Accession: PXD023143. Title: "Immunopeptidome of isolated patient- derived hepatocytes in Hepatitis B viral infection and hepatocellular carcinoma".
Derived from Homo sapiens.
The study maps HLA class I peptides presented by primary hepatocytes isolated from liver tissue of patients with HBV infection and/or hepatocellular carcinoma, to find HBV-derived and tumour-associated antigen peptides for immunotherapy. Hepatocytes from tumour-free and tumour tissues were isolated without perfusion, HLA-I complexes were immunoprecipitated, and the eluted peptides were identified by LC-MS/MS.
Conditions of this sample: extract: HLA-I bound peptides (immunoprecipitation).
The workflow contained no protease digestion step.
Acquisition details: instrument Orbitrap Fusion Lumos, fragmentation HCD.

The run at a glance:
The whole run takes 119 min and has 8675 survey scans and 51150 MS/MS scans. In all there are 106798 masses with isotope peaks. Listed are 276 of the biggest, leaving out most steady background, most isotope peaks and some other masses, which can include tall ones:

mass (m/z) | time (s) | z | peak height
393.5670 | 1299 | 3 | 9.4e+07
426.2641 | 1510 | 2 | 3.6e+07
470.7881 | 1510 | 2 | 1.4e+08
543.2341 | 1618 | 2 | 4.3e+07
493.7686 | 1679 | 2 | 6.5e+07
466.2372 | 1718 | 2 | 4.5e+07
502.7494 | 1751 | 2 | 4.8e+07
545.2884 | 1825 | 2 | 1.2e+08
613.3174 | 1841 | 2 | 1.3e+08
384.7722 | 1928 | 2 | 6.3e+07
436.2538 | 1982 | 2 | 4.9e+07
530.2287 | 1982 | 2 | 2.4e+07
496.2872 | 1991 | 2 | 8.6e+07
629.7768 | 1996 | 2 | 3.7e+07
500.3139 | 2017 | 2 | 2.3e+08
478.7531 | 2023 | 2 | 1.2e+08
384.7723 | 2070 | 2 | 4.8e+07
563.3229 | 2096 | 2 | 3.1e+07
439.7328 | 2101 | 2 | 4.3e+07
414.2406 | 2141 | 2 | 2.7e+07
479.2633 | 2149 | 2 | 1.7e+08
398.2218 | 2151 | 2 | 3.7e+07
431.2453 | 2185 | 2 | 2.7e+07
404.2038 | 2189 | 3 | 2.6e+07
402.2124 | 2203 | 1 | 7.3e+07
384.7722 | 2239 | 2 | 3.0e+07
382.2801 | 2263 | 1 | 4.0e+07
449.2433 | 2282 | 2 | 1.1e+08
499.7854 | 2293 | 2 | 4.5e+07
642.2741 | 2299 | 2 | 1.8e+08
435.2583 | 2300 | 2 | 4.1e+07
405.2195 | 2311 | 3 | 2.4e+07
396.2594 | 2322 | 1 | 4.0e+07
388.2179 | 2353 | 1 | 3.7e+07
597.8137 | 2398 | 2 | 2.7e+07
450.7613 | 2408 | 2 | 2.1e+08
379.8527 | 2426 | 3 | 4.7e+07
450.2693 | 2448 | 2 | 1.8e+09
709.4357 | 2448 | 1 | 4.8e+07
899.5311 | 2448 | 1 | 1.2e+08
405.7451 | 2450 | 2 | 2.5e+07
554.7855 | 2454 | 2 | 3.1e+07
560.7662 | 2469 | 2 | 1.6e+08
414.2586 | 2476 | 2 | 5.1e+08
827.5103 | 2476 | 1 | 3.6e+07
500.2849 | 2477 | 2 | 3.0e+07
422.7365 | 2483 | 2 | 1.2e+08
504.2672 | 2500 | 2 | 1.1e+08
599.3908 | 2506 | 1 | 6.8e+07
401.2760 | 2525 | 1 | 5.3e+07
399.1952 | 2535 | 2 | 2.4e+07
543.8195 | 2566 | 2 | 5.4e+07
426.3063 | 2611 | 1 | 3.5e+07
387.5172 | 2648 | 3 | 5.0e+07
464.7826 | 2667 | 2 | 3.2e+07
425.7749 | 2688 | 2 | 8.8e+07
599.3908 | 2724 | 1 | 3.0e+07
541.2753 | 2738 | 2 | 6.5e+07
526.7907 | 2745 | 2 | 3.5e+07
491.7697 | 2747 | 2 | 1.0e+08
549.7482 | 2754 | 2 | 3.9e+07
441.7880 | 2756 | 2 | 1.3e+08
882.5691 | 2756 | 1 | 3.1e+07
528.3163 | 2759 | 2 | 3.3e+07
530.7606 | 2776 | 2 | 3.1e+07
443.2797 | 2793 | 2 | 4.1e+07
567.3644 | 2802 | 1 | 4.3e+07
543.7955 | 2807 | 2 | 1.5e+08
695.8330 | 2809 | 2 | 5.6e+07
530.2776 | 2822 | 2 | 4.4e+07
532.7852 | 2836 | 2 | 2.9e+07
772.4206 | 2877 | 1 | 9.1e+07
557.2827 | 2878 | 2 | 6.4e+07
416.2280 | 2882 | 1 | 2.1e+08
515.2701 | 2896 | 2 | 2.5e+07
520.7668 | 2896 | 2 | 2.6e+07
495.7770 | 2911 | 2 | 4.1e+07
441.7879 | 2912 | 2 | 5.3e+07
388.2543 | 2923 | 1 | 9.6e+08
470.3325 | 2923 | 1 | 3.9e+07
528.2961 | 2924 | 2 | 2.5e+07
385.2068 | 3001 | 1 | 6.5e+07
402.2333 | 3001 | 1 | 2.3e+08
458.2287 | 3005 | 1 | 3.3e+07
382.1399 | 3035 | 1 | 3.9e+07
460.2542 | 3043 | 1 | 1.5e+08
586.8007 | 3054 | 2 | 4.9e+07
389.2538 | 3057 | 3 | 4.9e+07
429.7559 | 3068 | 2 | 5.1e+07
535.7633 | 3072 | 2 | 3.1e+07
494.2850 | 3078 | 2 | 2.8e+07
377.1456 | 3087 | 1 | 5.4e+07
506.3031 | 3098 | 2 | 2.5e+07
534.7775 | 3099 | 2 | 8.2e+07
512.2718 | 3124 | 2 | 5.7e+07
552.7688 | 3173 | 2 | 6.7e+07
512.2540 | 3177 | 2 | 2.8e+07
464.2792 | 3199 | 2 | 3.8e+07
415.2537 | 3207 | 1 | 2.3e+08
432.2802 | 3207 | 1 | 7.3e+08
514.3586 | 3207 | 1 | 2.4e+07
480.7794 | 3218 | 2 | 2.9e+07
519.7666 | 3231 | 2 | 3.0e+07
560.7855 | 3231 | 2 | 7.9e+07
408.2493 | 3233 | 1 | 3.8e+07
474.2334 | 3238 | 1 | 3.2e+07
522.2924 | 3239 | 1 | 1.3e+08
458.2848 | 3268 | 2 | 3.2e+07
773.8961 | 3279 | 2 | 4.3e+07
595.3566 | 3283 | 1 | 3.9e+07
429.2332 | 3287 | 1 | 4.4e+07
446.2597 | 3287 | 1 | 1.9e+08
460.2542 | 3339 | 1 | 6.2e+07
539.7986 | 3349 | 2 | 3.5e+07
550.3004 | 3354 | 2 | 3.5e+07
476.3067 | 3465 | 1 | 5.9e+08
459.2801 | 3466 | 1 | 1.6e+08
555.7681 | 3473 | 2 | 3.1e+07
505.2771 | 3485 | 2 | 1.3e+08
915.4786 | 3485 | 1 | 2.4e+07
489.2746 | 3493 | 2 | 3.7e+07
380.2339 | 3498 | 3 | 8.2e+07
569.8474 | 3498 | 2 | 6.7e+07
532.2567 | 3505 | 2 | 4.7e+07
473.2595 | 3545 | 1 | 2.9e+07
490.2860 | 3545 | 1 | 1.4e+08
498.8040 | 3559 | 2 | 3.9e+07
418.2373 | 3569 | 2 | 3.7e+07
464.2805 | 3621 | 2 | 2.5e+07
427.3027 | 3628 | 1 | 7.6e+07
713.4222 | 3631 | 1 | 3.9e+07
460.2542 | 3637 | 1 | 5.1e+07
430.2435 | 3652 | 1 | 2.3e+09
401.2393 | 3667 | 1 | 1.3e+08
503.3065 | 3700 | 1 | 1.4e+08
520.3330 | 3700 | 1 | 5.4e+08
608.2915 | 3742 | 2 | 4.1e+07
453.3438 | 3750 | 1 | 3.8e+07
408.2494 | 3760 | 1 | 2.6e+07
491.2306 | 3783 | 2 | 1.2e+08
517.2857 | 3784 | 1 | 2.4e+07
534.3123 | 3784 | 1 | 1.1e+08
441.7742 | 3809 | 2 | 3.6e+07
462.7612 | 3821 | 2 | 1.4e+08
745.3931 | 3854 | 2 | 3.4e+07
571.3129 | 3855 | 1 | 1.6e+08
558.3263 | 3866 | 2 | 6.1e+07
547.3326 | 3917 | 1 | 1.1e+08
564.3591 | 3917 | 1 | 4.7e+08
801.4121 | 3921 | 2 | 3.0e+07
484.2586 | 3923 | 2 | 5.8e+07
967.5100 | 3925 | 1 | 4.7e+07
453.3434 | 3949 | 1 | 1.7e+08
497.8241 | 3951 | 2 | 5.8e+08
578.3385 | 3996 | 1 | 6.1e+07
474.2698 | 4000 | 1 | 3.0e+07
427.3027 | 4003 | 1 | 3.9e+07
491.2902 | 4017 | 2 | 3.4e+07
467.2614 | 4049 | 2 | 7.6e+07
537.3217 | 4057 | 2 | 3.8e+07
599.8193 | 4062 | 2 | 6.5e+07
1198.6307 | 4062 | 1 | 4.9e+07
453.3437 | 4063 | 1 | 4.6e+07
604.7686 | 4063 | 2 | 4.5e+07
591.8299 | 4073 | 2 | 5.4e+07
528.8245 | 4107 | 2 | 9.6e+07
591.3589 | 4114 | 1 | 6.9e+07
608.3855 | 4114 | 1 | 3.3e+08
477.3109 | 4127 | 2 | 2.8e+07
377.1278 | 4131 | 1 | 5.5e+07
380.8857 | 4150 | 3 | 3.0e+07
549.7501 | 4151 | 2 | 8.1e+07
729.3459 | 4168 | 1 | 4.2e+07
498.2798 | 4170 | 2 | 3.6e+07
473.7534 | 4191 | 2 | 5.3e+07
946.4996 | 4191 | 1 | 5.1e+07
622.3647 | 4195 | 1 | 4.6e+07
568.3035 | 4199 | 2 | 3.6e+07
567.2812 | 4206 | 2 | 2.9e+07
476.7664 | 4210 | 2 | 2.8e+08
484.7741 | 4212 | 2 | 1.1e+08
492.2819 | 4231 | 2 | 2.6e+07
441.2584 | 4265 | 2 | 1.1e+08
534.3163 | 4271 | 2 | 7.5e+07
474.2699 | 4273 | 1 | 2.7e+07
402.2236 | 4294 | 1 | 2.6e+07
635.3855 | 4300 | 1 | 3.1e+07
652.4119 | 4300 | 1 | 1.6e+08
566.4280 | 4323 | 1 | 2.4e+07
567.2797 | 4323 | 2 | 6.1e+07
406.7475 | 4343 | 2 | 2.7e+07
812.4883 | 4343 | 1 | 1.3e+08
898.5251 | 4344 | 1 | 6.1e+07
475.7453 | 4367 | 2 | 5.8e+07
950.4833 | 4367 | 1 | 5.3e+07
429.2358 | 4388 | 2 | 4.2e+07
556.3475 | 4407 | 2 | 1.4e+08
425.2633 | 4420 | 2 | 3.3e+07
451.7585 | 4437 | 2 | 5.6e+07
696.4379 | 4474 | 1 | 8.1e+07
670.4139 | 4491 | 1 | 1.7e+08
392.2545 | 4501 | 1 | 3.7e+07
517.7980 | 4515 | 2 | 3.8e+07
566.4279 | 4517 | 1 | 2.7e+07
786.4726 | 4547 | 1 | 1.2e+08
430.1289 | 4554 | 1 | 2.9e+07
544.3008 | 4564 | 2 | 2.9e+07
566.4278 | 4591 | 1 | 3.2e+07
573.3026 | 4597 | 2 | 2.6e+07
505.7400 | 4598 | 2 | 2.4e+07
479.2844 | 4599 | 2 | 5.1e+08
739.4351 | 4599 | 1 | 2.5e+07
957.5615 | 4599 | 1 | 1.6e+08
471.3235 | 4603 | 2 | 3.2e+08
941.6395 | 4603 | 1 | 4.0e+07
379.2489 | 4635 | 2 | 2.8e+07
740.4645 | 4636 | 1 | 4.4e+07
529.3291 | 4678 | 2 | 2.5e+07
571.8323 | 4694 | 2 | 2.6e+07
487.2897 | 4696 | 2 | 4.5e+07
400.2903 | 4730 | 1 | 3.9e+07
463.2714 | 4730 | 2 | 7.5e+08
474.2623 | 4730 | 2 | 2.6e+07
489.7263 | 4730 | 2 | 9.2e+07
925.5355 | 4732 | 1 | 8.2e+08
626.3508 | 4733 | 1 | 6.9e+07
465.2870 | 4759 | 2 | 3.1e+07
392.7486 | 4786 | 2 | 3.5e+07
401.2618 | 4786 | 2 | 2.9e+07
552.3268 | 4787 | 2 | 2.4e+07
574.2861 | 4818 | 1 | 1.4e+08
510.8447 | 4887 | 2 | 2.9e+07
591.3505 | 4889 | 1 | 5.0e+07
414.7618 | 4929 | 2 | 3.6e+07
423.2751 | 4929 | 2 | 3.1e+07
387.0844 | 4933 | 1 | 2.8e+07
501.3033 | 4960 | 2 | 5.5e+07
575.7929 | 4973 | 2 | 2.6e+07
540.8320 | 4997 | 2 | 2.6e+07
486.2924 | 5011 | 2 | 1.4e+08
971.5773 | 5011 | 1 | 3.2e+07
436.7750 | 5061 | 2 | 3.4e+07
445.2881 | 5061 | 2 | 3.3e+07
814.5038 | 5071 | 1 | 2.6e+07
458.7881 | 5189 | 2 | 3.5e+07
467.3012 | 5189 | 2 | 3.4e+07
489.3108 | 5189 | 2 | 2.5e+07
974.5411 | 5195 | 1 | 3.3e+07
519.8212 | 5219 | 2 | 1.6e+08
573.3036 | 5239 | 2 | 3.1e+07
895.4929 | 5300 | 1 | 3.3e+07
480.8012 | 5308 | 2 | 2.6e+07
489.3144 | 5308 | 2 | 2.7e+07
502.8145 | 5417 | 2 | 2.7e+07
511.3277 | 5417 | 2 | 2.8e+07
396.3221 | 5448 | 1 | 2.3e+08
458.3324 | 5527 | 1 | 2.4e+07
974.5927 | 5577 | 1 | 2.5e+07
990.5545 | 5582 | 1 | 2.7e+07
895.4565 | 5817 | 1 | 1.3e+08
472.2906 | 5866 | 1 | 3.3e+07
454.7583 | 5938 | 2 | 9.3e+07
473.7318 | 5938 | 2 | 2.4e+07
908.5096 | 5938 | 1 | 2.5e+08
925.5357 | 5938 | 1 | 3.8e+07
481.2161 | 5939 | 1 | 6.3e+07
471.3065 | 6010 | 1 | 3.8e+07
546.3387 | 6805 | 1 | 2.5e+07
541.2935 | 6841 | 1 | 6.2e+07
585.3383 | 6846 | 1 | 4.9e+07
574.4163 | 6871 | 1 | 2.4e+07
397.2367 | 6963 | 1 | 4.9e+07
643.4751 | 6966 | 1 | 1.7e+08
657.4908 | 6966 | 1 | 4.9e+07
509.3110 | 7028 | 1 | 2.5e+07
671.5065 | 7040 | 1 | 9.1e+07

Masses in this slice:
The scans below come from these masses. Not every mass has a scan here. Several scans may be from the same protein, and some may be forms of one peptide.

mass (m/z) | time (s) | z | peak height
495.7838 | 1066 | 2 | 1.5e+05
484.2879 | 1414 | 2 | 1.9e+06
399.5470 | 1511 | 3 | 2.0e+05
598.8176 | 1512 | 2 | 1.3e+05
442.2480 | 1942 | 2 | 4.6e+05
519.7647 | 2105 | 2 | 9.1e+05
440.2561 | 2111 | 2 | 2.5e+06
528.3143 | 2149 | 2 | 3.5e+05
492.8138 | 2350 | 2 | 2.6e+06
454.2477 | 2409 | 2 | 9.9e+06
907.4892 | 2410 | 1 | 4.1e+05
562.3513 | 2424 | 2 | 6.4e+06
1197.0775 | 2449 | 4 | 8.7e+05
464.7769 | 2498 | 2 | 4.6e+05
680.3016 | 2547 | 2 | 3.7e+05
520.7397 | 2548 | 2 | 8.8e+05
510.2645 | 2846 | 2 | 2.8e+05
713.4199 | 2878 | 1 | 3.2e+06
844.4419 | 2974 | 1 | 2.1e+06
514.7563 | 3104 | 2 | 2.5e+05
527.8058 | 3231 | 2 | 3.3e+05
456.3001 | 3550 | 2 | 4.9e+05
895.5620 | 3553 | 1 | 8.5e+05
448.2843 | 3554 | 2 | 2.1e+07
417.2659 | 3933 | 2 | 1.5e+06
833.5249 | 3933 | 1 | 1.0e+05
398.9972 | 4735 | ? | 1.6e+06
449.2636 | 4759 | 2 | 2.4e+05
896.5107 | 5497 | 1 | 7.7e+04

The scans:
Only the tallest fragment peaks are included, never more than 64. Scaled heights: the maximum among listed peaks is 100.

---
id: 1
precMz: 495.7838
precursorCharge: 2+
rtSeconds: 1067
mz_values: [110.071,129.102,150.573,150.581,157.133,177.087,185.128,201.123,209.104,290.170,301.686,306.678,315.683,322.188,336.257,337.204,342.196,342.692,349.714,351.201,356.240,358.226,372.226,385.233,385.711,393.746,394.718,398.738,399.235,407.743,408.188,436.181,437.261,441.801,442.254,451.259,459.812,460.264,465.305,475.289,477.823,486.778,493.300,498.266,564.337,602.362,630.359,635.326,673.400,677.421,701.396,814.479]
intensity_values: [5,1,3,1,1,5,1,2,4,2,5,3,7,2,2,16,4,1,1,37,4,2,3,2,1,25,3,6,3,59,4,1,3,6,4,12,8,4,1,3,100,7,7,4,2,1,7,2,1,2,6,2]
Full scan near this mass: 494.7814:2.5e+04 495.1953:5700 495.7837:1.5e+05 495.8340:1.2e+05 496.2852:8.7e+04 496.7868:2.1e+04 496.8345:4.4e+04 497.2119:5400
Possible peptides:
* RAKHHAISA	0.99
Protein: Calnexin (CANX, P27824) (or a close relative)
Peak identities: 177.09 [y2+ +SA]; 290.17 [y3+ +I]; 498.27 [y5+ +HA]; 635.33 [y6+ +H]; 356.24 [b3+ +RAK]; 493.30 [b4+ +H]; 630.36 [b5+ +H]; 315.68 [b5++]; 701.40 [b6+ +A]; 351.20 [b6++]; 814.48 [b7+ +I]; 407.74 [b7++]; 451.26 [b8++ +S]; 475.29 [b4-H2O+]; 306.68 [b5-H2O++]; 342.20 [b6-H2O++]; 342.69 [b6-NH3++]; 398.74 [b7-H2O++]; 442.25 [b8-H2O++]; 465.31 [a4+]; 602.36 [a5+]; 673.40 [a6+]; 486.78 [p-H2O++]; 157.13 [int. AI-CO]; 185.13 [int. AI]; 201.12 [int. IS]; 209.10 [int. HA]; 322.19 [int. HAI]; 110.07 [immonium H]

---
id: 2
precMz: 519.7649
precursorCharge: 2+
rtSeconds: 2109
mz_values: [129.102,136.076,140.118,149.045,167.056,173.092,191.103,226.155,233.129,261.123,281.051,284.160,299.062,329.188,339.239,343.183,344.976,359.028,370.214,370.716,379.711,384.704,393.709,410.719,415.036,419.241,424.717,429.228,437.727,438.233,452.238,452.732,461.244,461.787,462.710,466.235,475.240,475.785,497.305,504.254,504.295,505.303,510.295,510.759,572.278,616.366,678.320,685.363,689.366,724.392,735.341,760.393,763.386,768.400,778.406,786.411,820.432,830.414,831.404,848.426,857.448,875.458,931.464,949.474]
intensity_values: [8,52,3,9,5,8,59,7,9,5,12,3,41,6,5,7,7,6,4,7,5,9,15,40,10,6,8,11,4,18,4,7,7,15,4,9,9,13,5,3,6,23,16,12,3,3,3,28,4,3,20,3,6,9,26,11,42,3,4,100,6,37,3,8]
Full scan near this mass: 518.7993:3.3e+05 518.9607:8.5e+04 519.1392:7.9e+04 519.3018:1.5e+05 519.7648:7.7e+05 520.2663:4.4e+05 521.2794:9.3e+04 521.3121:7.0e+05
Possible peptides:
* YPSRSSGLTA	0.99
Protein: Androgen-induced gene 1 protein (AIG1, Q9NVV5)
Peak identities: 191.10 [y2+ +TA]; 778.41 [y8+]; 875.46 [y9+ +P]; 438.23 [y9++]; 261.12 [b2+ +YP]; 504.25 [b4+ +SR]; 678.32 [b6+ +SS]; 735.34 [b7+ +G]; 848.43 [b8+ +L]; 424.72 [b8++]; 949.47 [b9+ +T]; 475.24 [b9++]; 173.09 [y2-H2O+]; 760.39 [y8-H2O+]; 857.45 [y9-H2O+]; 429.23 [y9-H2O++]; 830.41 [b8-H2O+]; 831.40 [b8-NH3+]; 931.46 [b9-H2O+]; 466.24 [b9-H2O++]; 233.13 [a2+]; 820.43 [a8+]; 510.76 [p-H2O++]; 572.28 [int. PSRSSG]; 136.08 [immonium Y]

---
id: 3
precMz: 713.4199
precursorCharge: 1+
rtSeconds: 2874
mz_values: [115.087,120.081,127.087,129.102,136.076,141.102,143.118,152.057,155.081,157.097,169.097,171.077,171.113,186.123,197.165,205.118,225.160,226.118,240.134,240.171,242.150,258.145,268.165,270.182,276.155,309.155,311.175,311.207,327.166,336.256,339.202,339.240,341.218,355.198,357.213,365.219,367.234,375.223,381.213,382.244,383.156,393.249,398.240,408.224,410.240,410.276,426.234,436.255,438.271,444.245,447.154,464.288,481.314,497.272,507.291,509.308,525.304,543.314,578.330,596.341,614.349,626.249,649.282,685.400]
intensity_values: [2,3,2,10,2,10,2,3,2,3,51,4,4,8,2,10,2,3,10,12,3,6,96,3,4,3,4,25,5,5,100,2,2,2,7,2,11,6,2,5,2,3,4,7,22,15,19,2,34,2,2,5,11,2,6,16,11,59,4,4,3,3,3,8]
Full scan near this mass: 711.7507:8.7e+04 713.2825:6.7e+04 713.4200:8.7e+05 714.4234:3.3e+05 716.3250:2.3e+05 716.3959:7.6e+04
Possible peptides:
* VAPAVASV	0.99
Protein: Transcription factor Jun (JUN, P05412)
Peak identities: 205.12 [y2+ +SV]; 276.16 [y3+ +A]; 375.22 [y4+ +V]; 543.31 [y6+ +PA]; 614.35 [y7+ +A]; 171.11 [b2+ +VA]; 268.17 [b3+ +P]; 339.20 [b4+ +A]; 438.27 [b5+ +V]; 509.31 [b6+ +A]; 596.34 [b7+ +S]; 258.15 [y3-H2O+]; 357.21 [y4-H2O+]; 525.30 [y6-H2O+]; 578.33 [b7-H2O+]; 143.12 [a2+]; 240.17 [a3+]; 311.21 [a4+]; 410.28 [a5+]; 481.31 [a6+]; 141.10 [int. AP-CO]; 169.10 [int. AP]; 240.13 [int. APA]; 242.15 [int. AVA]; 426.23 [int. PAVAS]

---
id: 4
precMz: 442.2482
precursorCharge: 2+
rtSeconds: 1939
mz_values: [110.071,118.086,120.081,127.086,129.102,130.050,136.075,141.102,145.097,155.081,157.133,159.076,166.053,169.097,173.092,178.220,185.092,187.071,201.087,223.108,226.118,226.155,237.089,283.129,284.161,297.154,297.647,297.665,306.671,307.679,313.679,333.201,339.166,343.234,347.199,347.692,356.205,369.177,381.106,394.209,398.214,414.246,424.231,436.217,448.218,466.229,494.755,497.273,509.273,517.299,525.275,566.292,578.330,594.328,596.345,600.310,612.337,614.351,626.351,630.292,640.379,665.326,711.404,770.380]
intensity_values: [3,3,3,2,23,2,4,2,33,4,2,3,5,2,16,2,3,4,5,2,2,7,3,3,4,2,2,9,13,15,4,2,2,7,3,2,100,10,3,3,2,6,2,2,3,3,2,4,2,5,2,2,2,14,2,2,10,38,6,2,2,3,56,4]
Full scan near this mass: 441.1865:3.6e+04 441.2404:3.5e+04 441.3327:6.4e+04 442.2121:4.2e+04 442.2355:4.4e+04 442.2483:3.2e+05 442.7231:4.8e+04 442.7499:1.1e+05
Possible peptides:
* TAPPSSPKV	0.99
Protein: Calnexin (CANX, P27824)
Peak identities: 118.09 [y1+ +V]; 343.23 [y3+ +PK]; 517.30 [y5+ +SS]; 614.35 [y6+ +P]; 307.68 [y6++]; 711.40 [y7+ +P]; 356.21 [y7++]; 173.09 [b2+ +TA]; 596.35 [y6-H2O+]; 347.20 [y7-H2O++]; 347.69 [y7-NH3++]; 155.08 [b2-H2O+]; 436.22 [b5-H2O+]; 145.10 [a2+]; 141.10 [int. AP-CO]; 169.10 [int. AP]; 185.09 [int. PS]; 226.16 [int. PK]; 369.18 [int. PPSS]; 466.23 [int. PPSSP]; 497.27 [int. PSSPK]; 594.33 [int. PPSSPK]

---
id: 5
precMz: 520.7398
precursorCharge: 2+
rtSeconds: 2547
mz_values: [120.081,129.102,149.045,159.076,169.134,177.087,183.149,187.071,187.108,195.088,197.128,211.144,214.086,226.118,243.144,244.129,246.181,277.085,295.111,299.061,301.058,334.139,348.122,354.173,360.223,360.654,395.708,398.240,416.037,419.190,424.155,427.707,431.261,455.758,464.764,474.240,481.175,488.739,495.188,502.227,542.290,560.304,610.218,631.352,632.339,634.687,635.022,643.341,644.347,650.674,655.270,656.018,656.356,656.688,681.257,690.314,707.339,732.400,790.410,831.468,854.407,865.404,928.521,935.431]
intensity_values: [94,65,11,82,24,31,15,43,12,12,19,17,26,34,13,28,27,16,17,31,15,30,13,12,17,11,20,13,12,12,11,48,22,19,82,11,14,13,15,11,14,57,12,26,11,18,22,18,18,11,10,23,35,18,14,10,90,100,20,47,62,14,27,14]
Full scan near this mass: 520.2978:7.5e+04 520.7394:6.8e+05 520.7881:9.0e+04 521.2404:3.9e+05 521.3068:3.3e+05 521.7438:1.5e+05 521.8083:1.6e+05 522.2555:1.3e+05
Possible peptides:
* DAFM[Oxidation]EANKV	0.99
Protein: Protein FAM193A (FAM193A, P78312)
Peak identities: 246.18 [y2+ +KV]; 360.22 [y3+ +N]; 431.26 [y4+ +A]; 560.30 [y5+ +E]; 707.34 [y6+ +M[Oxidation]]; 354.17 [y6++]; 854.41 [y7+ +F]; 427.71 [y7++]; 187.07 [b2+ +DA]; 334.14 [b3+ +F]; 481.18 [b4+ +M[Oxidation]]; 610.22 [b5+ +E]; 681.26 [b6+ +A]; 542.29 [y5-H2O+]; 643.34 [y6-CH4SO+]; 690.31 [y6-NH3+]; 790.41 [y7-CH4SO+]; 395.71 [y7-CH4SO++]; 419.19 [y7-NH3++]; 159.08 [a2+]; 488.74 [p-CH4SO++]; 348.12 [int. M[Oxidation]EA]; 424.16 [int. FM[Oxidation]E]; 495.19 [int. AFM[Oxidation]E]; 120.08 [immonium F]

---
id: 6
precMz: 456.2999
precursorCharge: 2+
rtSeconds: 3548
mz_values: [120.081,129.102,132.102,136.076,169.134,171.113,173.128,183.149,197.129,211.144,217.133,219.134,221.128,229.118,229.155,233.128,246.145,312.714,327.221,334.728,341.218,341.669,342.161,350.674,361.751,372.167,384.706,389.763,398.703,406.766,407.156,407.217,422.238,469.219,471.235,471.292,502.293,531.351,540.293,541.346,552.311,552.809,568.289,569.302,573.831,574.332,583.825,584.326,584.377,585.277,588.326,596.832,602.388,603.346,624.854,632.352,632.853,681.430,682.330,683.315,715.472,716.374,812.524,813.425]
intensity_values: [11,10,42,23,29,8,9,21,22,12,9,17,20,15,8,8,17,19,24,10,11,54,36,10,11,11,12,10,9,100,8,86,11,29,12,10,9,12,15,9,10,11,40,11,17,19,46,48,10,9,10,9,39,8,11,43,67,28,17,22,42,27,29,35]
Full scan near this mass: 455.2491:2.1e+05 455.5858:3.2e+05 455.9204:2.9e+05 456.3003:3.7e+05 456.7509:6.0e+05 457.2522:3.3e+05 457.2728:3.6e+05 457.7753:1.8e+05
Possible peptides:
* VPLAKGTLI	0.99
Protein: HEAT repeat-containing protein 1 (HEATR1, Q9H583)
Peak identities: 132.10 [y1+ +I]; 531.35 [y5+]; 602.39 [y6+ +A]; 715.47 [y7+ +L]; 812.52 [y8+ +P]; 406.77 [y8++]; 197.13 [b2+ +VP]; 584.38 [y6-H2O+]; 169.13 [a2+]
Probably co-isolated: VPFSHVNI, 2+, precursor 456.75. Ions: 246.15 [y2+]; 568.29 [b5+]; 569.30 [y5+]; 716.37 [y6+]; 813.43 [y7+]

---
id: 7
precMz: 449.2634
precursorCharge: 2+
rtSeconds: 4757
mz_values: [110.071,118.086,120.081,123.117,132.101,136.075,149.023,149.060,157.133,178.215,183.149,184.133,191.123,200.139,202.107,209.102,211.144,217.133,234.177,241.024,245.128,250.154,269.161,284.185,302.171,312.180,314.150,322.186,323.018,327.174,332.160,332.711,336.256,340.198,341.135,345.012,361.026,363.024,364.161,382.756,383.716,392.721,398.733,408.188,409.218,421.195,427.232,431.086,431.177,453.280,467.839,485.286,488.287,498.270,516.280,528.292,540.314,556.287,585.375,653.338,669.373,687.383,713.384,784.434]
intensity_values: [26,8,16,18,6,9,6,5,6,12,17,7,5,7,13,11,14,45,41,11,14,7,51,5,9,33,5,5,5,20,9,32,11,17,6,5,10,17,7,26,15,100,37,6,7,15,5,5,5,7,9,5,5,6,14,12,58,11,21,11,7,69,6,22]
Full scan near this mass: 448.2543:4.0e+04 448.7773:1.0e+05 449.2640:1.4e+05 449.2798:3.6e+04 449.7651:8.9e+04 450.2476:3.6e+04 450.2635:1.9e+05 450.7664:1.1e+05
Possible peptides:
* LPFSLAHL	0.99
Protein: C3a anaphylatoxin chemotactic receptor (C3AR1, Q16581)
Peak identities: 132.10 [y1+ +L]; 269.16 [y2+ +H]; 340.20 [y3+ +A]; 453.28 [y4+ +L]; 540.31 [y5+ +S]; 687.38 [y6+ +F]; 784.43 [y7+ +P]; 392.72 [y7++]; 211.14 [b2+ +LP]; 383.72 [b7++]; 322.19 [y3-H2O+]; 669.37 [y6-H2O+]; 427.23 [b4-H2O+]; 183.15 [a2+]; 209.10 [int. AH]; 217.13 [int. PF-CO]; 245.13 [int. PF]; 314.15 [int. PFS-H2O]; 332.16 [int. PFS]; 409.22 [int. SLAH]; 516.28 [int. PFSLA]; 653.34 [int. PFSLAH]; 110.07 [immonium H]; 120.08 [immonium F]

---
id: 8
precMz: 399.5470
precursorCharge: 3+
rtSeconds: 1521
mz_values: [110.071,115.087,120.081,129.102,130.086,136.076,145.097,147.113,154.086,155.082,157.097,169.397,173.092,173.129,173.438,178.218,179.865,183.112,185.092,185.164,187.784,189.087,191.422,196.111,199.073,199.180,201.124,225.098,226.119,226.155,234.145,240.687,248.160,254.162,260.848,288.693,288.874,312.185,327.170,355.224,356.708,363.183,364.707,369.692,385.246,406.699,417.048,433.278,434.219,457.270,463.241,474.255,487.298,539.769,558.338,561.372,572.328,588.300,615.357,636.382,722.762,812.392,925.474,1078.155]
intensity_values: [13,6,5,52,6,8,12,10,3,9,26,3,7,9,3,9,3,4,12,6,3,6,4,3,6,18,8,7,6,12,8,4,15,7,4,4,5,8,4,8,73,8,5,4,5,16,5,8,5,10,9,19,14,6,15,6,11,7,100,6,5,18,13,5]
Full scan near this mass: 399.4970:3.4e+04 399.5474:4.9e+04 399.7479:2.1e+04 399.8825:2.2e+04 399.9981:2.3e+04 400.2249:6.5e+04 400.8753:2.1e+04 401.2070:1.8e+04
Possible peptides:
* ATVISHNPETK	0.99
Protein: Large ribosomal subunit protein uL2 (RPL8, P62917)
Peak identities: 147.11 [y1+ +K]; 248.16 [y2+ +T]; 474.26 [y4+ +PE]; 588.30 [y5+ +N]; 363.18 [y6++ +H]; 812.39 [y7+ +S]; 406.70 [y7++]; 925.47 [y8+ +I]; 463.24 [y8++]; 173.09 [b2+ +AT]; 385.25 [b4+ +VI]; 129.10 [y1-H2O+]; 130.09 [y1-NH3+]; 155.08 [b2-H2O+]; 145.10 [a2+]; 110.07 [immonium H]

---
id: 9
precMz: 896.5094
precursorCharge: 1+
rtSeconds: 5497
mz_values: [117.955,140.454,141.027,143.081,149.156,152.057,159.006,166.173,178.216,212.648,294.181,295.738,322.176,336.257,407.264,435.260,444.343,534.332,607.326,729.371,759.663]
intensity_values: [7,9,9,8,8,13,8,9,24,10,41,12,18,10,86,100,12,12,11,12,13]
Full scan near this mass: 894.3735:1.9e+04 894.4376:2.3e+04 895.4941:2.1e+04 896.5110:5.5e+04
Possible peptides:
* [Gln->pyro-Glu]-QPLLVSVSA	0.70
Protein: T-complex protein 1 subunit delta (CCT4, P50991), if the peptide is right
Peak identities: 322.18 [b3+ +[Gln->pyro-Glu]-QPL]; 435.26 [b4+ +L]; 534.33 [b5+ +V]; 294.18 [a3+]; 407.26 [a4+]

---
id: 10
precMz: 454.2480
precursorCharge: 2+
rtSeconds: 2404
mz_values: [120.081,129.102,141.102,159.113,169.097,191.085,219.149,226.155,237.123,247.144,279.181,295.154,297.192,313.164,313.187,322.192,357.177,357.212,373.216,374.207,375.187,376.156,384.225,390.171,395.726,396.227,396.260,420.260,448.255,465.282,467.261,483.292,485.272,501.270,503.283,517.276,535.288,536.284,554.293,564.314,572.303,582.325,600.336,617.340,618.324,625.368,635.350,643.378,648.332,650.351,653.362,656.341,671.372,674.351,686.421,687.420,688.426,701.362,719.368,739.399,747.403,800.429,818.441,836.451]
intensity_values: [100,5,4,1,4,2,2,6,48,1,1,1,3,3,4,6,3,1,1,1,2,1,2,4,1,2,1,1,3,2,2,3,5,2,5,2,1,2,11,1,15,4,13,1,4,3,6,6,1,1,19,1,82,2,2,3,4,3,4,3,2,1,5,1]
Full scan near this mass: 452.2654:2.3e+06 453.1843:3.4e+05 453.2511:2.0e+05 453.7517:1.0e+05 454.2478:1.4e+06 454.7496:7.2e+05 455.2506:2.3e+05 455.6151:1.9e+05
Possible peptides:
* APKSTSVFA	0.99
Protein: Sushi domain-containing protein 6 (SUSD6, Q92537)
Peak identities: 237.12 [y2+ +FA]; 739.40 [y7+]; 836.45 [y8+ +P]; 169.10 [b2+ +AP]; 297.19 [b3+ +K]; 384.23 [b4+ +S]; 485.27 [b5+ +T]; 572.30 [b6+ +S]; 671.37 [b7+ +V]; 818.44 [b8+ +F]; 279.18 [b3-H2O+]; 467.26 [b5-H2O+]; 554.29 [b6-H2O+]; 653.36 [b7-H2O+]; 800.43 [b8-H2O+]; 141.10 [a2+]; 643.38 [a7+]; 219.15 [int. VF-CO]; 226.16 [int. PK]; 247.14 [int. VF]; 313.19 [int. PKS]; 375.19 [int. STSV]; 501.27 [int. PKSTS]; 600.34 [int. PKSTSV]; 120.08 [immonium F]

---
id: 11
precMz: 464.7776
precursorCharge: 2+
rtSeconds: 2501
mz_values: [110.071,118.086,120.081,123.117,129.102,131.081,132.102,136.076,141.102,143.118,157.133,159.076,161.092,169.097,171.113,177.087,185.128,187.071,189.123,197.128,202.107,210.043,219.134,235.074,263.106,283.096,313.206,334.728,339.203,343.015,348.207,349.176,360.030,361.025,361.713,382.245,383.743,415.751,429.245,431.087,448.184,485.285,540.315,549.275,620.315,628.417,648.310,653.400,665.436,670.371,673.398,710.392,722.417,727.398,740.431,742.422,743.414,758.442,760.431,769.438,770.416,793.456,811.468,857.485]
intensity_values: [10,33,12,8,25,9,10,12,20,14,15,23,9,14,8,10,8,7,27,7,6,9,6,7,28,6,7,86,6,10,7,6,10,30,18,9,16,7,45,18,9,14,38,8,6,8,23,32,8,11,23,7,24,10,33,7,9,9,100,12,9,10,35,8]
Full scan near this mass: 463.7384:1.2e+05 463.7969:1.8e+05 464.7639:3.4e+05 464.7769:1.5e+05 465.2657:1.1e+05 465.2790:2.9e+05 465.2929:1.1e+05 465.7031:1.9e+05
Possible peptides:
* KPVTNISAV	0.95
Protein: RNA-binding protein 26 (RBM26, Q5T8P6)
Peak identities: 118.09 [y1+ +V]; 189.12 [y2+ +A]; 540.32 [b5+]; 653.40 [b6+ +I]; 740.43 [b7+ +S]; 811.47 [b8+ +A]; 171.11 [y2-H2O+]; 722.42 [b7-H2O+]; 361.71 [b7-H2O++]; 793.46 [b8-H2O+]

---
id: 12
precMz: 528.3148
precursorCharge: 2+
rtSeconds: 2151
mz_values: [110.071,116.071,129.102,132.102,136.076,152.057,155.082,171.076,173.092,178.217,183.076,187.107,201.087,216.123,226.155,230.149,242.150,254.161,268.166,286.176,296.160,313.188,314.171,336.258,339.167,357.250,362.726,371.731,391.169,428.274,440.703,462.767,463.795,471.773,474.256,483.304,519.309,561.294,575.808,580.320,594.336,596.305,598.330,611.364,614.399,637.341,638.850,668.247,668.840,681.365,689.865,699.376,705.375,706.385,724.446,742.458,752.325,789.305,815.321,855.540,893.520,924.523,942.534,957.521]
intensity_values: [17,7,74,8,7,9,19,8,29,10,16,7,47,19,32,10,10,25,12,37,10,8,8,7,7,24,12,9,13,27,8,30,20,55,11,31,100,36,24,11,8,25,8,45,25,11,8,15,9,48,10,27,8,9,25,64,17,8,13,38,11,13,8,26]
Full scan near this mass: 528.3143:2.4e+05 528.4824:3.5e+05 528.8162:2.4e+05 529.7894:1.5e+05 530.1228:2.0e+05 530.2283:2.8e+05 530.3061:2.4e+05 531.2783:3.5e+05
Possible peptides:
* EAIQRTPKI	0.99
Protein: Beta-2-microglobulin (B2M, P61769)
Peak identities: 132.10 [y1+ +I]; 357.25 [y3+ +PK]; 614.40 [y5+ +RT]; 742.46 [y6+ +Q]; 371.73 [y6++]; 855.54 [y7+ +I]; 428.27 [y7++]; 463.80 [y8++ +A]; 201.09 [b2+ +EA]; 314.17 [b3+ +I]; 598.33 [b5+ +QR]; 699.38 [b6+ +T]; 924.52 [b8+ +PK]; 462.77 [b8++]; 724.45 [y6-H2O+]; 362.73 [y6-H2O++]; 183.08 [b2-H2O+]; 296.16 [b3-H2O+]; 580.32 [b5-H2O+]; 681.37 [b6-H2O+]; 173.09 [a2+]; 286.18 [a3+]; 519.31 [p-H2O++]; 226.16 [int. PK]; 242.15 [int. IQ]; 313.19 [int. AIQ]; 483.30 [int. RTPK]

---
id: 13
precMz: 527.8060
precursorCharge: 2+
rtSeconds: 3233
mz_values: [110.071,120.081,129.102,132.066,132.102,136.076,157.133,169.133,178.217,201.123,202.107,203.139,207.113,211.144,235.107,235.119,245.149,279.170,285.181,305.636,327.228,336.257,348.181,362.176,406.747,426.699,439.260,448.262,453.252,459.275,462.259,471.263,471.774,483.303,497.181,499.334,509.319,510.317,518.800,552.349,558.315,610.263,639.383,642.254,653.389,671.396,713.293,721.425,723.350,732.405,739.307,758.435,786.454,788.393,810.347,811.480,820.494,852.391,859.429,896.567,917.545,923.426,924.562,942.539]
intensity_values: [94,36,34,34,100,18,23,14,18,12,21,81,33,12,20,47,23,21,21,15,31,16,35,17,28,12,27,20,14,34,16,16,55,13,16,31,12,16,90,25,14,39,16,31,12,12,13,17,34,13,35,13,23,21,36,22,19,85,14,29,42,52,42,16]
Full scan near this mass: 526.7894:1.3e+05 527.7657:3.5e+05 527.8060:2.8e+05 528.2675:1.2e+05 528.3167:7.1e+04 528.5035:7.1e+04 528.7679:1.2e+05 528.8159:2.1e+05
Possible peptides:
* HPVNKISFI	0.98
Protein: Disabled homolog 2 (DAB2, P98082)
Peak identities: 132.10 [y1+ +I]; 279.17 [y2+ +F]; 721.43 [y6+]; 820.49 [y7+ +V]; 917.55 [y8+ +P]; 459.28 [y8++]; 235.12 [b2+ +HP]; 462.26 [b8++]; 558.32 [b5-H2O+]; 671.40 [b6-H2O+]; 758.44 [b7-H2O+]; 453.25 [b8-H2O++]; 518.80 [p-H2O++]; 552.35 [int. PVNKI]; 639.38 [int. PVNKIS]; 110.07 [immonium H]; 120.08 [immonium F]
Probably co-isolated: IPHM[Oxidation]DIEAL, 2+, precursor 527.77. Ions: 203.14 [y2+]; 211.14 [b2+]; 610.26 [b5+]; 723.35 [b6+]; 852.39 [b7+]; 923.43 [b8+]

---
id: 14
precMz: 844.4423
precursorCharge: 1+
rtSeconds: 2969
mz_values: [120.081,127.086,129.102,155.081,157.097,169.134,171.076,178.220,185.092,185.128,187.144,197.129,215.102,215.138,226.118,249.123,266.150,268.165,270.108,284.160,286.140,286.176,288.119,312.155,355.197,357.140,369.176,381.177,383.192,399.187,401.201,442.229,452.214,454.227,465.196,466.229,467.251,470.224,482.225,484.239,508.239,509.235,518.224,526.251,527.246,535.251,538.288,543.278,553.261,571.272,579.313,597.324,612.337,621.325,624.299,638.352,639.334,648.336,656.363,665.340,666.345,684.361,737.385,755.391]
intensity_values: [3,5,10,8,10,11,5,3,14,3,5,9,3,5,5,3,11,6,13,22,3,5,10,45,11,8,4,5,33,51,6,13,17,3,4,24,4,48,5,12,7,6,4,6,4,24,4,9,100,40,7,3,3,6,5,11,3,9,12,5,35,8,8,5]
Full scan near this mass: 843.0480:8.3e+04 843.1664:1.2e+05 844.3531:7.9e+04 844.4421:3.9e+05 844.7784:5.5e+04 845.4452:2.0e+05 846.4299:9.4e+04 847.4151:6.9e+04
Possible peptides:
* SPVDATIAA	0.99
Protein: Glutathione hydrolase 5 proenzyme (GGT5, P36269)
Peak identities: 185.09 [b2+ +SP]; 284.16 [b3+ +V]; 399.19 [b4+ +D]; 470.22 [b5+ +A]; 571.27 [b6+ +T]; 684.36 [b7+ +I]; 755.39 [b8+ +A]; 543.28 [y6-H2O+]; 381.18 [b4-H2O+]; 452.21 [b5-H2O+]; 553.26 [b6-H2O+]; 666.35 [b7-H2O+]; 737.39 [b8-H2O+]; 157.10 [a2+]; 442.23 [a5+]; 656.36 [a7+]; 169.13 [int. PV-CO]; 185.13 [int. IA]; 187.14 [int. TI-CO]; 197.13 [int. PV]; 215.10 [int. VD]; 215.14 [int. TI]; 268.17 [int. ATI-H2O]; 270.11 [int. DAT-H2O]; 286.14 [int. VDA]; 286.18 [int. ATI]; 288.12 [int. DAT]; 312.16 [int. PVD]; 383.19 [int. PVDA]; 401.20 [int. DATI]; 484.24 [int. PVDAT]; 597.32 [int. PVDATI]

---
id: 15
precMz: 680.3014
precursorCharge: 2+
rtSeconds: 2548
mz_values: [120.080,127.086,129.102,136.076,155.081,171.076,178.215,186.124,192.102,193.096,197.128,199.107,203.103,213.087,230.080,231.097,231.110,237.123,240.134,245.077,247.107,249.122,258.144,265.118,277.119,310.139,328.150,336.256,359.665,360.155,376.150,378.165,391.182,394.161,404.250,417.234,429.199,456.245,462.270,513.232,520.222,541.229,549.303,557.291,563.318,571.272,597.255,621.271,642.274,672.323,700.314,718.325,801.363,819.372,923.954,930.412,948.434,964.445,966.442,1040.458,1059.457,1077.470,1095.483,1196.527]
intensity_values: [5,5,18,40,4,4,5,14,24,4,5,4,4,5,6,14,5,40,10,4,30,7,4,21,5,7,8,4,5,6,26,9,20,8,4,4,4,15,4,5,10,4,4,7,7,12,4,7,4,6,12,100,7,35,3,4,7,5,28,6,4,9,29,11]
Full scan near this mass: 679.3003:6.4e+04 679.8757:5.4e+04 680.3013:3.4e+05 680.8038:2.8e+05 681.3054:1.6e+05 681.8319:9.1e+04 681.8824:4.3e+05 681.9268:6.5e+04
Possible peptides:
* YTEFTPTEKDE	0.99
Protein: Beta-2-microglobulin (B2M, P61769)
Peak identities: 391.18 [y3+ +KDE]; 520.22 [y4+ +E]; 621.27 [y5+ +T]; 718.33 [y6+ +P]; 359.67 [y6++]; 819.37 [y7+ +T]; 966.44 [y8+ +F]; 1095.48 [y9+ +E]; 1196.53 [y10+ +T]; 265.12 [b2+ +YT]; 394.16 [b3+ +E]; 541.23 [b4+ +F]; 642.27 [b5+ +T]; 245.08 [y2-H2O+]; 700.31 [y6-H2O+]; 801.36 [y7-H2O+]; 948.43 [y8-H2O+]; 1077.47 [y9-H2O+]; 247.11 [b2-H2O+]; 376.15 [b3-H2O+]; 237.12 [a2+]; 513.23 [a4+]; 199.11 [int. TP]; 203.10 [int. TE-CO]; 213.09 [int. TE-H2O]; 231.10 [int. TE]; 231.11 [int. FT-H2O]; 240.13 [int. EK-H2O]; 249.12 [int. FT]; 258.14 [int. EK]; 277.12 [int. EF]; 310.14 [int. PTE-H2O]; 328.15 [int. PTE]; 360.16 [int. TEF-H2O]; 378.17 [int. TEF]; 429.20 [int. TPTE]; 456.25 [int. PTEK]; 571.27 [int. PTEKD]; 120.08 [immonium F]; 136.08 [immonium Y]

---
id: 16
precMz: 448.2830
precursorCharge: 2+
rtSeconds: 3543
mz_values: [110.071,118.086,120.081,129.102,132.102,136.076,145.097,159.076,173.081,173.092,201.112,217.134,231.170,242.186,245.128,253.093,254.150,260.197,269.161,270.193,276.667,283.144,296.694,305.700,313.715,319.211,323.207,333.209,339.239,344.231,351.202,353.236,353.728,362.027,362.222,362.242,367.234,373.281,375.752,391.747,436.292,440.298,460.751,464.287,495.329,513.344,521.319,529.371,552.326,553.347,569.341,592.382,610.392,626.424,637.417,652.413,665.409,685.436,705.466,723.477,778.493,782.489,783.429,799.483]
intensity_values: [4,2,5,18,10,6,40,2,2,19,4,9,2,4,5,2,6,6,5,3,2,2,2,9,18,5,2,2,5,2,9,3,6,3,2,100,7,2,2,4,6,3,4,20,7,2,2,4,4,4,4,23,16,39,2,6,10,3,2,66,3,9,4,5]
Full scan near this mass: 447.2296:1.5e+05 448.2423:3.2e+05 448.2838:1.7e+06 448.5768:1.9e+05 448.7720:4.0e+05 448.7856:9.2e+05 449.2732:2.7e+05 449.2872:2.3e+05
Possible peptides:
* TAPPGVLKI	0.95
Protein: Ras-interacting protein 1 (RASIP1, Q5U651)
Peak identities: 132.10 [y1+ +I]; 260.20 [y2+ +K]; 373.28 [y3+ +L]; 529.37 [y5+ +GV]; 626.42 [y6+ +P]; 313.72 [y6++]; 723.48 [y7+ +P]; 362.24 [y7++]; 173.09 [b2+ +TA]; 242.19 [y2-H2O+]; 353.73 [y7-NH3++]; 145.10 [a2+]; 254.15 [int. PGV]; 351.20 [int. PPGV]; 367.23 [int. PGVL]; 464.29 [int. PPGVL]; 495.33 [int. PGVLK]; 592.38 [int. PPGVLK]

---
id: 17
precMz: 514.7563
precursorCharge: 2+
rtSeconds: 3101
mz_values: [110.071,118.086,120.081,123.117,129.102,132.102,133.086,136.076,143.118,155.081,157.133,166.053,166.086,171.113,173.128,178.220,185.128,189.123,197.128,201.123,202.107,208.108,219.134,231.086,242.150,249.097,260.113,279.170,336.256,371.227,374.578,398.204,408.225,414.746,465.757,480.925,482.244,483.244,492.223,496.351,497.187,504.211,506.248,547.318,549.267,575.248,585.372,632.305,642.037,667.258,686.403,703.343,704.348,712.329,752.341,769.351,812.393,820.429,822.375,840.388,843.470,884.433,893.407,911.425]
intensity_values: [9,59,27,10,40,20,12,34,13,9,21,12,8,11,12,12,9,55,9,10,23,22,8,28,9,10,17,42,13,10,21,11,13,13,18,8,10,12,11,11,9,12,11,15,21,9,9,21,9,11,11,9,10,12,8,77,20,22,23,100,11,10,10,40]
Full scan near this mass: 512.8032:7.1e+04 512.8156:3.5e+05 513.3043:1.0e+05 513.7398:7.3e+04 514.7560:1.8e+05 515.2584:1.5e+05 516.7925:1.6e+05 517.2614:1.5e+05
Possible peptides:
* [Gln->pyro-Glu]-QPKPDYGAAV	0.99
Protein: Aminoacylase-1 (ACY1, Q03154)
Peak identities: 118.09 [y1+ +V]; 189.12 [y2+ +A]; 549.27 [b5+]; 712.33 [b6+ +Y]; 769.35 [b7+ +G]; 840.39 [b8+ +A]; 911.43 [b9+ +A]; 171.11 [y2-H2O+]; 242.15 [y3-H2O+]; 822.38 [b8-H2O+]; 893.41 [b9-H2O+]; 812.39 [a8+]; 506.25 [p-NH3++]; 504.21 [int. PDYGA]; 575.25 [int. PDYGAA]; 136.08 [immonium Y]

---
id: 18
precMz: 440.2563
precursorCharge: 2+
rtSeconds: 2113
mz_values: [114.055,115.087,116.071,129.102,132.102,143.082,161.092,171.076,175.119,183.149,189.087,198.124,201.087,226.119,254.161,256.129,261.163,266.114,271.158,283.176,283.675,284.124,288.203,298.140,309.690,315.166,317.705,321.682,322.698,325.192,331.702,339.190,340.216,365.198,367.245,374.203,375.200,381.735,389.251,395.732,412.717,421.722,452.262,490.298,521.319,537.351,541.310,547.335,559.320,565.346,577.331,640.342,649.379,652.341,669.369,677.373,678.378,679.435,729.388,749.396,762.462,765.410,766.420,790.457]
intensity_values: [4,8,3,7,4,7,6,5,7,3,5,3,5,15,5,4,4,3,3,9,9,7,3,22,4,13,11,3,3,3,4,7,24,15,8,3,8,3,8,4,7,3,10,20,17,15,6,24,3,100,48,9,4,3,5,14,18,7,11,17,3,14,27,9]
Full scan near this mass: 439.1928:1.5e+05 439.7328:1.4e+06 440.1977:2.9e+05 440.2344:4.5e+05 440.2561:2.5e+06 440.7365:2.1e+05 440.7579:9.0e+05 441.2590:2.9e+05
Possible peptides:
* LPRPTPQA	0.99
Protein: Disabled homolog 2 (DAB2, P98082)
Peak identities: 315.17 [y3+ +PQA]; 669.37 [y6+ +RPT]; 766.42 [y7+ +P]; 367.25 [b3+ +LPR]; 565.35 [b5+ +PT]; 283.18 [b5++]; 331.70 [b6++ +P]; 790.46 [b7+ +Q]; 395.73 [b7++]; 201.09 [y2-NH3+]; 298.14 [y3-NH3+]; 652.34 [y6-NH3+]; 749.40 [y7-NH3+]; 375.20 [y7-NH3++]; 547.34 [b5-H2O+]; 322.70 [b6-H2O++]; 183.15 [a2+]; 537.35 [a5+]; 762.46 [a7+]; 452.26 [int. PRPT]; 677.37 [int. PRPTPQ]

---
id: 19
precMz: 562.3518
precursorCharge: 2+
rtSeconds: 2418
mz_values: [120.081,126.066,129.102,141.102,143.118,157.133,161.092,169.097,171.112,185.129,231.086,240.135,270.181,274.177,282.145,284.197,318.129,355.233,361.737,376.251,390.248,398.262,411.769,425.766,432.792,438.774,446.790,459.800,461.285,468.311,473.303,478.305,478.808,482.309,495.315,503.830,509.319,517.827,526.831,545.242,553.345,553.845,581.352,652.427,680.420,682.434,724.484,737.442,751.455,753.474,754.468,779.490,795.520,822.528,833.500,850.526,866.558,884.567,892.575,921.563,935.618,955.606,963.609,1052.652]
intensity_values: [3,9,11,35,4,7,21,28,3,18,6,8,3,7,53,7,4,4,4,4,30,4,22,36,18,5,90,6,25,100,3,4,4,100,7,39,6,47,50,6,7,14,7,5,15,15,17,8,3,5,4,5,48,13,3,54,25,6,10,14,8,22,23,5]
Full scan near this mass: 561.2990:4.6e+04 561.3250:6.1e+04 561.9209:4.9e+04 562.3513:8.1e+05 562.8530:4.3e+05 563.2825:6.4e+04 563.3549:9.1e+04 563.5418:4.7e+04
Possible peptides:
* APAGRKVGLIAA	0.99
Protein: Large ribosomal subunit protein uL2 (RPL8, P62917)
Peak identities: 161.09 [y2+ +AA]; 274.18 [y3+ +I]; 884.57 [y9+]; 955.61 [y10+ +A]; 478.31 [y10++]; 1052.65 [y11+ +P]; 526.83 [y11++]; 169.10 [b2+ +AP]; 240.14 [b3+ +A]; 581.35 [b6+ +GRK]; 680.42 [b7+ +V]; 737.44 [b8+ +G]; 850.53 [b9+ +L]; 425.77 [b9++]; 963.61 [b10+ +I]; 482.31 [b10++]; 517.83 [b11++ +A]; 833.50 [b9-NH3+]; 473.30 [b10-H2O++]; 141.10 [a2+]; 652.43 [a7+]; 822.53 [a9+]; 935.62 [a10+]; 553.35 [p-H2O++]; 143.12 [int. GL-CO]; 157.13 [int. IA-CO]; 171.11 [int. GL]; 185.13 [int. IA]; 270.18 [int. VGL]; 284.20 [int. GLI]; 355.23 [int. GLIA]; 478.81 [y10++ iso1]

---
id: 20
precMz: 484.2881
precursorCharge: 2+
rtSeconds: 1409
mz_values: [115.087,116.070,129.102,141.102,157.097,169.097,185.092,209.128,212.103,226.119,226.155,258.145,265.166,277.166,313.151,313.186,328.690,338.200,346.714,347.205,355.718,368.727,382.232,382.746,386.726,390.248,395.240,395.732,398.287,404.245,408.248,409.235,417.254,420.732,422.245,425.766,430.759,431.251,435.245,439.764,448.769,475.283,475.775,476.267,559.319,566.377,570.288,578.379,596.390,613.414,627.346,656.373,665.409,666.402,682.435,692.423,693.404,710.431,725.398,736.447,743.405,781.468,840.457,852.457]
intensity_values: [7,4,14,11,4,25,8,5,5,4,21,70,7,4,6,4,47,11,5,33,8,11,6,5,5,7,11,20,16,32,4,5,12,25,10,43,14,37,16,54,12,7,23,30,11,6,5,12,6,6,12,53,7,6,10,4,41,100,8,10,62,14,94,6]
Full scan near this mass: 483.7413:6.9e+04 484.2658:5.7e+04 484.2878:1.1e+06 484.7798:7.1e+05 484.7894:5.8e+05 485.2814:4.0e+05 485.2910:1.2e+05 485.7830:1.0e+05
Possible peptides:
* RLKPTNPAA	0.99
Protein: Nuclear pore complex protein Nup98-Nup96 (NUP98, P52948)
Peak identities: 258.15 [y3+ +PAA]; 570.29 [y6+ +PTN]; 398.29 [b3+ +RLK]; 596.39 [b5+ +PT]; 710.43 [b6+ +N]; 355.72 [b6++]; 404.25 [b7++ +P]; 439.76 [b8++ +A]; 578.38 [b5-H2O+]; 692.42 [b6-H2O+]; 693.40 [b6-NH3+]; 346.71 [b6-H2O++]; 347.21 [b6-NH3++]; 395.24 [b7-H2O++]; 395.73 [b7-NH3++]; 430.76 [b8-H2O++]; 431.25 [b8-NH3++]; 682.44 [a6+]; 475.28 [p-H2O++]; 475.78 [p-NH3++]; 141.10 [int. PA-CO]; 169.10 [int. PA]; 212.10 [int. NP]; 226.16 [int. KP]; 313.15 [int. PTN]

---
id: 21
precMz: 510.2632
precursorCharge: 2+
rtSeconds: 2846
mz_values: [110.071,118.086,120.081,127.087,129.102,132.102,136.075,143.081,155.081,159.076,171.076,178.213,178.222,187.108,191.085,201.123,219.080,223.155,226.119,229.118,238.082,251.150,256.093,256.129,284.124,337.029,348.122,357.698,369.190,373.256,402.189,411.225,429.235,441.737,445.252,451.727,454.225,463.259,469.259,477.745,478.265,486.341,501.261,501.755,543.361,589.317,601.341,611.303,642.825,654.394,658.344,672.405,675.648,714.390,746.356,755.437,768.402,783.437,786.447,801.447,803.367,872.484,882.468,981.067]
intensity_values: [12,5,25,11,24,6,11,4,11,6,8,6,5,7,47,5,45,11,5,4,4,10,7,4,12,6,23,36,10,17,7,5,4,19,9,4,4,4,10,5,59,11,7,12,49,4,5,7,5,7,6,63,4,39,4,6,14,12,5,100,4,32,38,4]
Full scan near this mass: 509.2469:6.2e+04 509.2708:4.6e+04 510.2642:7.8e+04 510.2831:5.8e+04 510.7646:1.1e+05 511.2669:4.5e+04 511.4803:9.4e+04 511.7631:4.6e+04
Possible peptides:
* M[Oxidation]AEEGLRVV	0.99
Protein: Phosphatidylserine lipase ABHD16A (ABHD16A, O95870)
Peak identities: 118.09 [y1+ +V]; 373.26 [y3+ +RV]; 486.34 [y4+ +L]; 543.36 [y5+ +G]; 672.41 [y6+ +E]; 801.45 [y7+ +E]; 872.48 [y8+ +A]; 219.08 [b2+ +M[Oxidation]A]; 348.12 [b3+ +E]; 803.37 [b7+]; 402.19 [b7++]; 451.73 [b8++ +V]; 654.39 [y6-H2O+]; 783.44 [y7-H2O+]; 155.08 [b2-CH4SO+]; 284.12 [b3-CH4SO+]; 191.09 [a2+]; 478.27 [p-CH4SO++]; 501.26 [p-H2O++]; 501.76 [p-NH3++]

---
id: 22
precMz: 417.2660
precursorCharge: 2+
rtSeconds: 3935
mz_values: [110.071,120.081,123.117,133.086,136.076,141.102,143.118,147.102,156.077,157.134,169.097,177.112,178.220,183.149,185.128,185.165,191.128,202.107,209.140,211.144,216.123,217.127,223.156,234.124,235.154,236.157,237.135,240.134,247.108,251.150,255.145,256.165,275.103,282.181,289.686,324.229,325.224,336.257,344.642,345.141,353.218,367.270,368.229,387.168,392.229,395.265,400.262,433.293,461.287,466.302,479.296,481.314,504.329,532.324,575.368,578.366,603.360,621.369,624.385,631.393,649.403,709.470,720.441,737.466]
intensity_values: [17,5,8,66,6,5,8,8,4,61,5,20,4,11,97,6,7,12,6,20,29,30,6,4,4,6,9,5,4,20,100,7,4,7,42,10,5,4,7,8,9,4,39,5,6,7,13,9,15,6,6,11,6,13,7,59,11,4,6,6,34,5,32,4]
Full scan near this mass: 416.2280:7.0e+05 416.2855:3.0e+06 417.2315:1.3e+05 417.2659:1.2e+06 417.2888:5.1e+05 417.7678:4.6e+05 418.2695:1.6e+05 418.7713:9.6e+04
Possible peptides:
* IAAPILHV	0.99
Protein: Glutathione hydrolase 5 proenzyme (GGT5, P36269)
Peak identities: 255.15 [y2+ +HV]; 368.23 [y3+ +L]; 481.31 [y4+ +I]; 578.37 [y5+ +P]; 289.69 [y5++]; 649.40 [y6+ +A]; 720.44 [y7+ +A]; 185.13 [b2+ +IA]; 256.17 [b3+ +A]; 353.22 [b4+ +P]; 466.30 [b5+ +I]; 237.14 [y2-H2O+]; 157.13 [a2+]; 325.22 [a4+]; 141.10 [int. AP-CO]; 169.10 [int. AP]; 183.15 [int. PI-CO]; 211.14 [int. PI]; 223.16 [int. LH-CO]; 240.13 [int. AAP]; 251.15 [int. LH]; 282.18 [int. API]; 324.23 [int. PIL]; 395.27 [int. APIL]; 461.29 [int. PILH]; 110.07 [immonium H]

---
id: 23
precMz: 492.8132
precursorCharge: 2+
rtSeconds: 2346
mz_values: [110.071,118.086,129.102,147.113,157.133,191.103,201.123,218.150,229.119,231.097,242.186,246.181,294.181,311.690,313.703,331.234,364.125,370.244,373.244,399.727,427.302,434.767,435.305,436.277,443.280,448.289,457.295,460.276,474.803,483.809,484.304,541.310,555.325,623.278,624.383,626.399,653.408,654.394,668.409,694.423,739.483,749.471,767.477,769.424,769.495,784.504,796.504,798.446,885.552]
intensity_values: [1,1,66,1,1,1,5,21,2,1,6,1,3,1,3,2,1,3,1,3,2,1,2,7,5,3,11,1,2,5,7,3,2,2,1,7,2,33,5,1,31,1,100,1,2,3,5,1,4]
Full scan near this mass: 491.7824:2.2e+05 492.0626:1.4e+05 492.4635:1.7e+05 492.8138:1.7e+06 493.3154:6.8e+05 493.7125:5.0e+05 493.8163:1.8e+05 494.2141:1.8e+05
Possible peptides:
* VPRTSLLKA	0.99
Protein: Ras-interacting protein 1 (RASIP1, Q5U651)
Peak identities: 218.15 [y2+ +KA]; 331.23 [y3+ +L]; 885.55 [y8+]; 443.28 [y8++]; 541.31 [b5+]; 654.39 [b6+ +L]; 767.48 [b7+ +L]; 448.29 [b8++ +K]; 201.12 [y2-NH3+]; 434.77 [y8-NH3++]; 749.47 [b7-H2O+]; 626.40 [a6+]; 739.48 [a7+]; 483.81 [p-H2O++]; 484.30 [p-NH3++]; 242.19 [int. LK]; 555.33 [int. PRTSL]; 668.41 [int. PRTSLL]

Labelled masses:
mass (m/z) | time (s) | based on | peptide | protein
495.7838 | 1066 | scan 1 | RAKHHAISA | CANX (or a close relative)
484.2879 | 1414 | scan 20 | RLKPTNPAA | NUP98
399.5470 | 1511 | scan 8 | ATVISHNPETK | RPL8
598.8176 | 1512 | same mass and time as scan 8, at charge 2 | ATVISHNPETK | RPL8
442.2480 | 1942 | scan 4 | TAPPSSPKV | CANX
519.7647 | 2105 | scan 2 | YPSRSSGLTA | AIG1
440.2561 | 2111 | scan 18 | LPRPTPQA | DAB2
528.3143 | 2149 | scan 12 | EAIQRTPKI | B2M
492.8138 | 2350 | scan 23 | VPRTSLLKA | RASIP1
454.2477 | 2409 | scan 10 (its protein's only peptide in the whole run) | APKSTSVFA | SUSD6 (rests on one peptide)
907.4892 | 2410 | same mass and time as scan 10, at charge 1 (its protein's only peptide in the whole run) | APKSTSVFA | SUSD6 (rests on one peptide)
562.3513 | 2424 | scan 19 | APAGRKVGLIAA | RPL8
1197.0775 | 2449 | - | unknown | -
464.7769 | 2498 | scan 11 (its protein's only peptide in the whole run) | KPVTNISAV | RBM26 (rests on one peptide)
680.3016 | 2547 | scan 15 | YTEFTPTEKDE | B2M
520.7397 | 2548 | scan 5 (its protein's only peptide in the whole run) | DAFM[Oxidation]EANKV | FAM193A (rests on one peptide)
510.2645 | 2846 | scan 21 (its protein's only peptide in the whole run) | M[Oxidation]AEEGLRVV | ABHD16A (rests on one peptide)
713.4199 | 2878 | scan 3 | VAPAVASV | JUN
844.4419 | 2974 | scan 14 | SPVDATIAA | GGT5
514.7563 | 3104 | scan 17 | [Gln->pyro-Glu]-QPKPDYGAAV | ACY1
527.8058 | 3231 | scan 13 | HPVNKISFI | DAB2
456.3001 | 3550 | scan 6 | VPLAKGTLI | HEATR1
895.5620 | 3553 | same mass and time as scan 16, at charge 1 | TAPPGVLKI | RASIP1
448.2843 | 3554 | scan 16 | TAPPGVLKI | RASIP1
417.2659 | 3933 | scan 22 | IAAPILHV | GGT5
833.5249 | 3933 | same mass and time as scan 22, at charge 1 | IAAPILHV | GGT5
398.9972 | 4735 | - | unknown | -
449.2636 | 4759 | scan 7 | LPFSLAHL | C3AR1
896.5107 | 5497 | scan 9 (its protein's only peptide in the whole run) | [Gln->pyro-Glu]-QPLLVSVSA (uncertain) | CCT4, if the peptide is right (rests on one peptide)

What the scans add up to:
- Scans 1 and 4: 2 peptides of Calnexin (CANX, P27824). These scans cover residues 50-58 and 125-133 of its 592 residues. 1 of the peptides could also come from a close relative.
- Scans 8 and 19: 2 peptides of Large ribosomal subunit protein uL2 (RPL8, P62917). These scans cover residues 134-144 and 229-240 of its 257 residues.
- Scans 12 and 15: 2 peptides of Beta-2-microglobulin (B2M, P61769). These scans cover residues 19-27 and 87-97 of its 119 residues.
- Scans 13 and 18: 2 peptides of Disabled homolog 2 (DAB2, P98082). These scans cover residues 116-124 and 265-272 of its 770 residues.
- Scans 14 and 22: 2 peptides of Glutathione hydrolase 5 proenzyme (GGT5, P36269). These scans cover residues 66-74 and 517-524 of its 586 residues.
- Scans 16 and 23: 2 peptides of Ras-interacting protein 1 (RASIP1, Q5U651). These scans cover residues 142-150 and 841-849 of its 963 residues.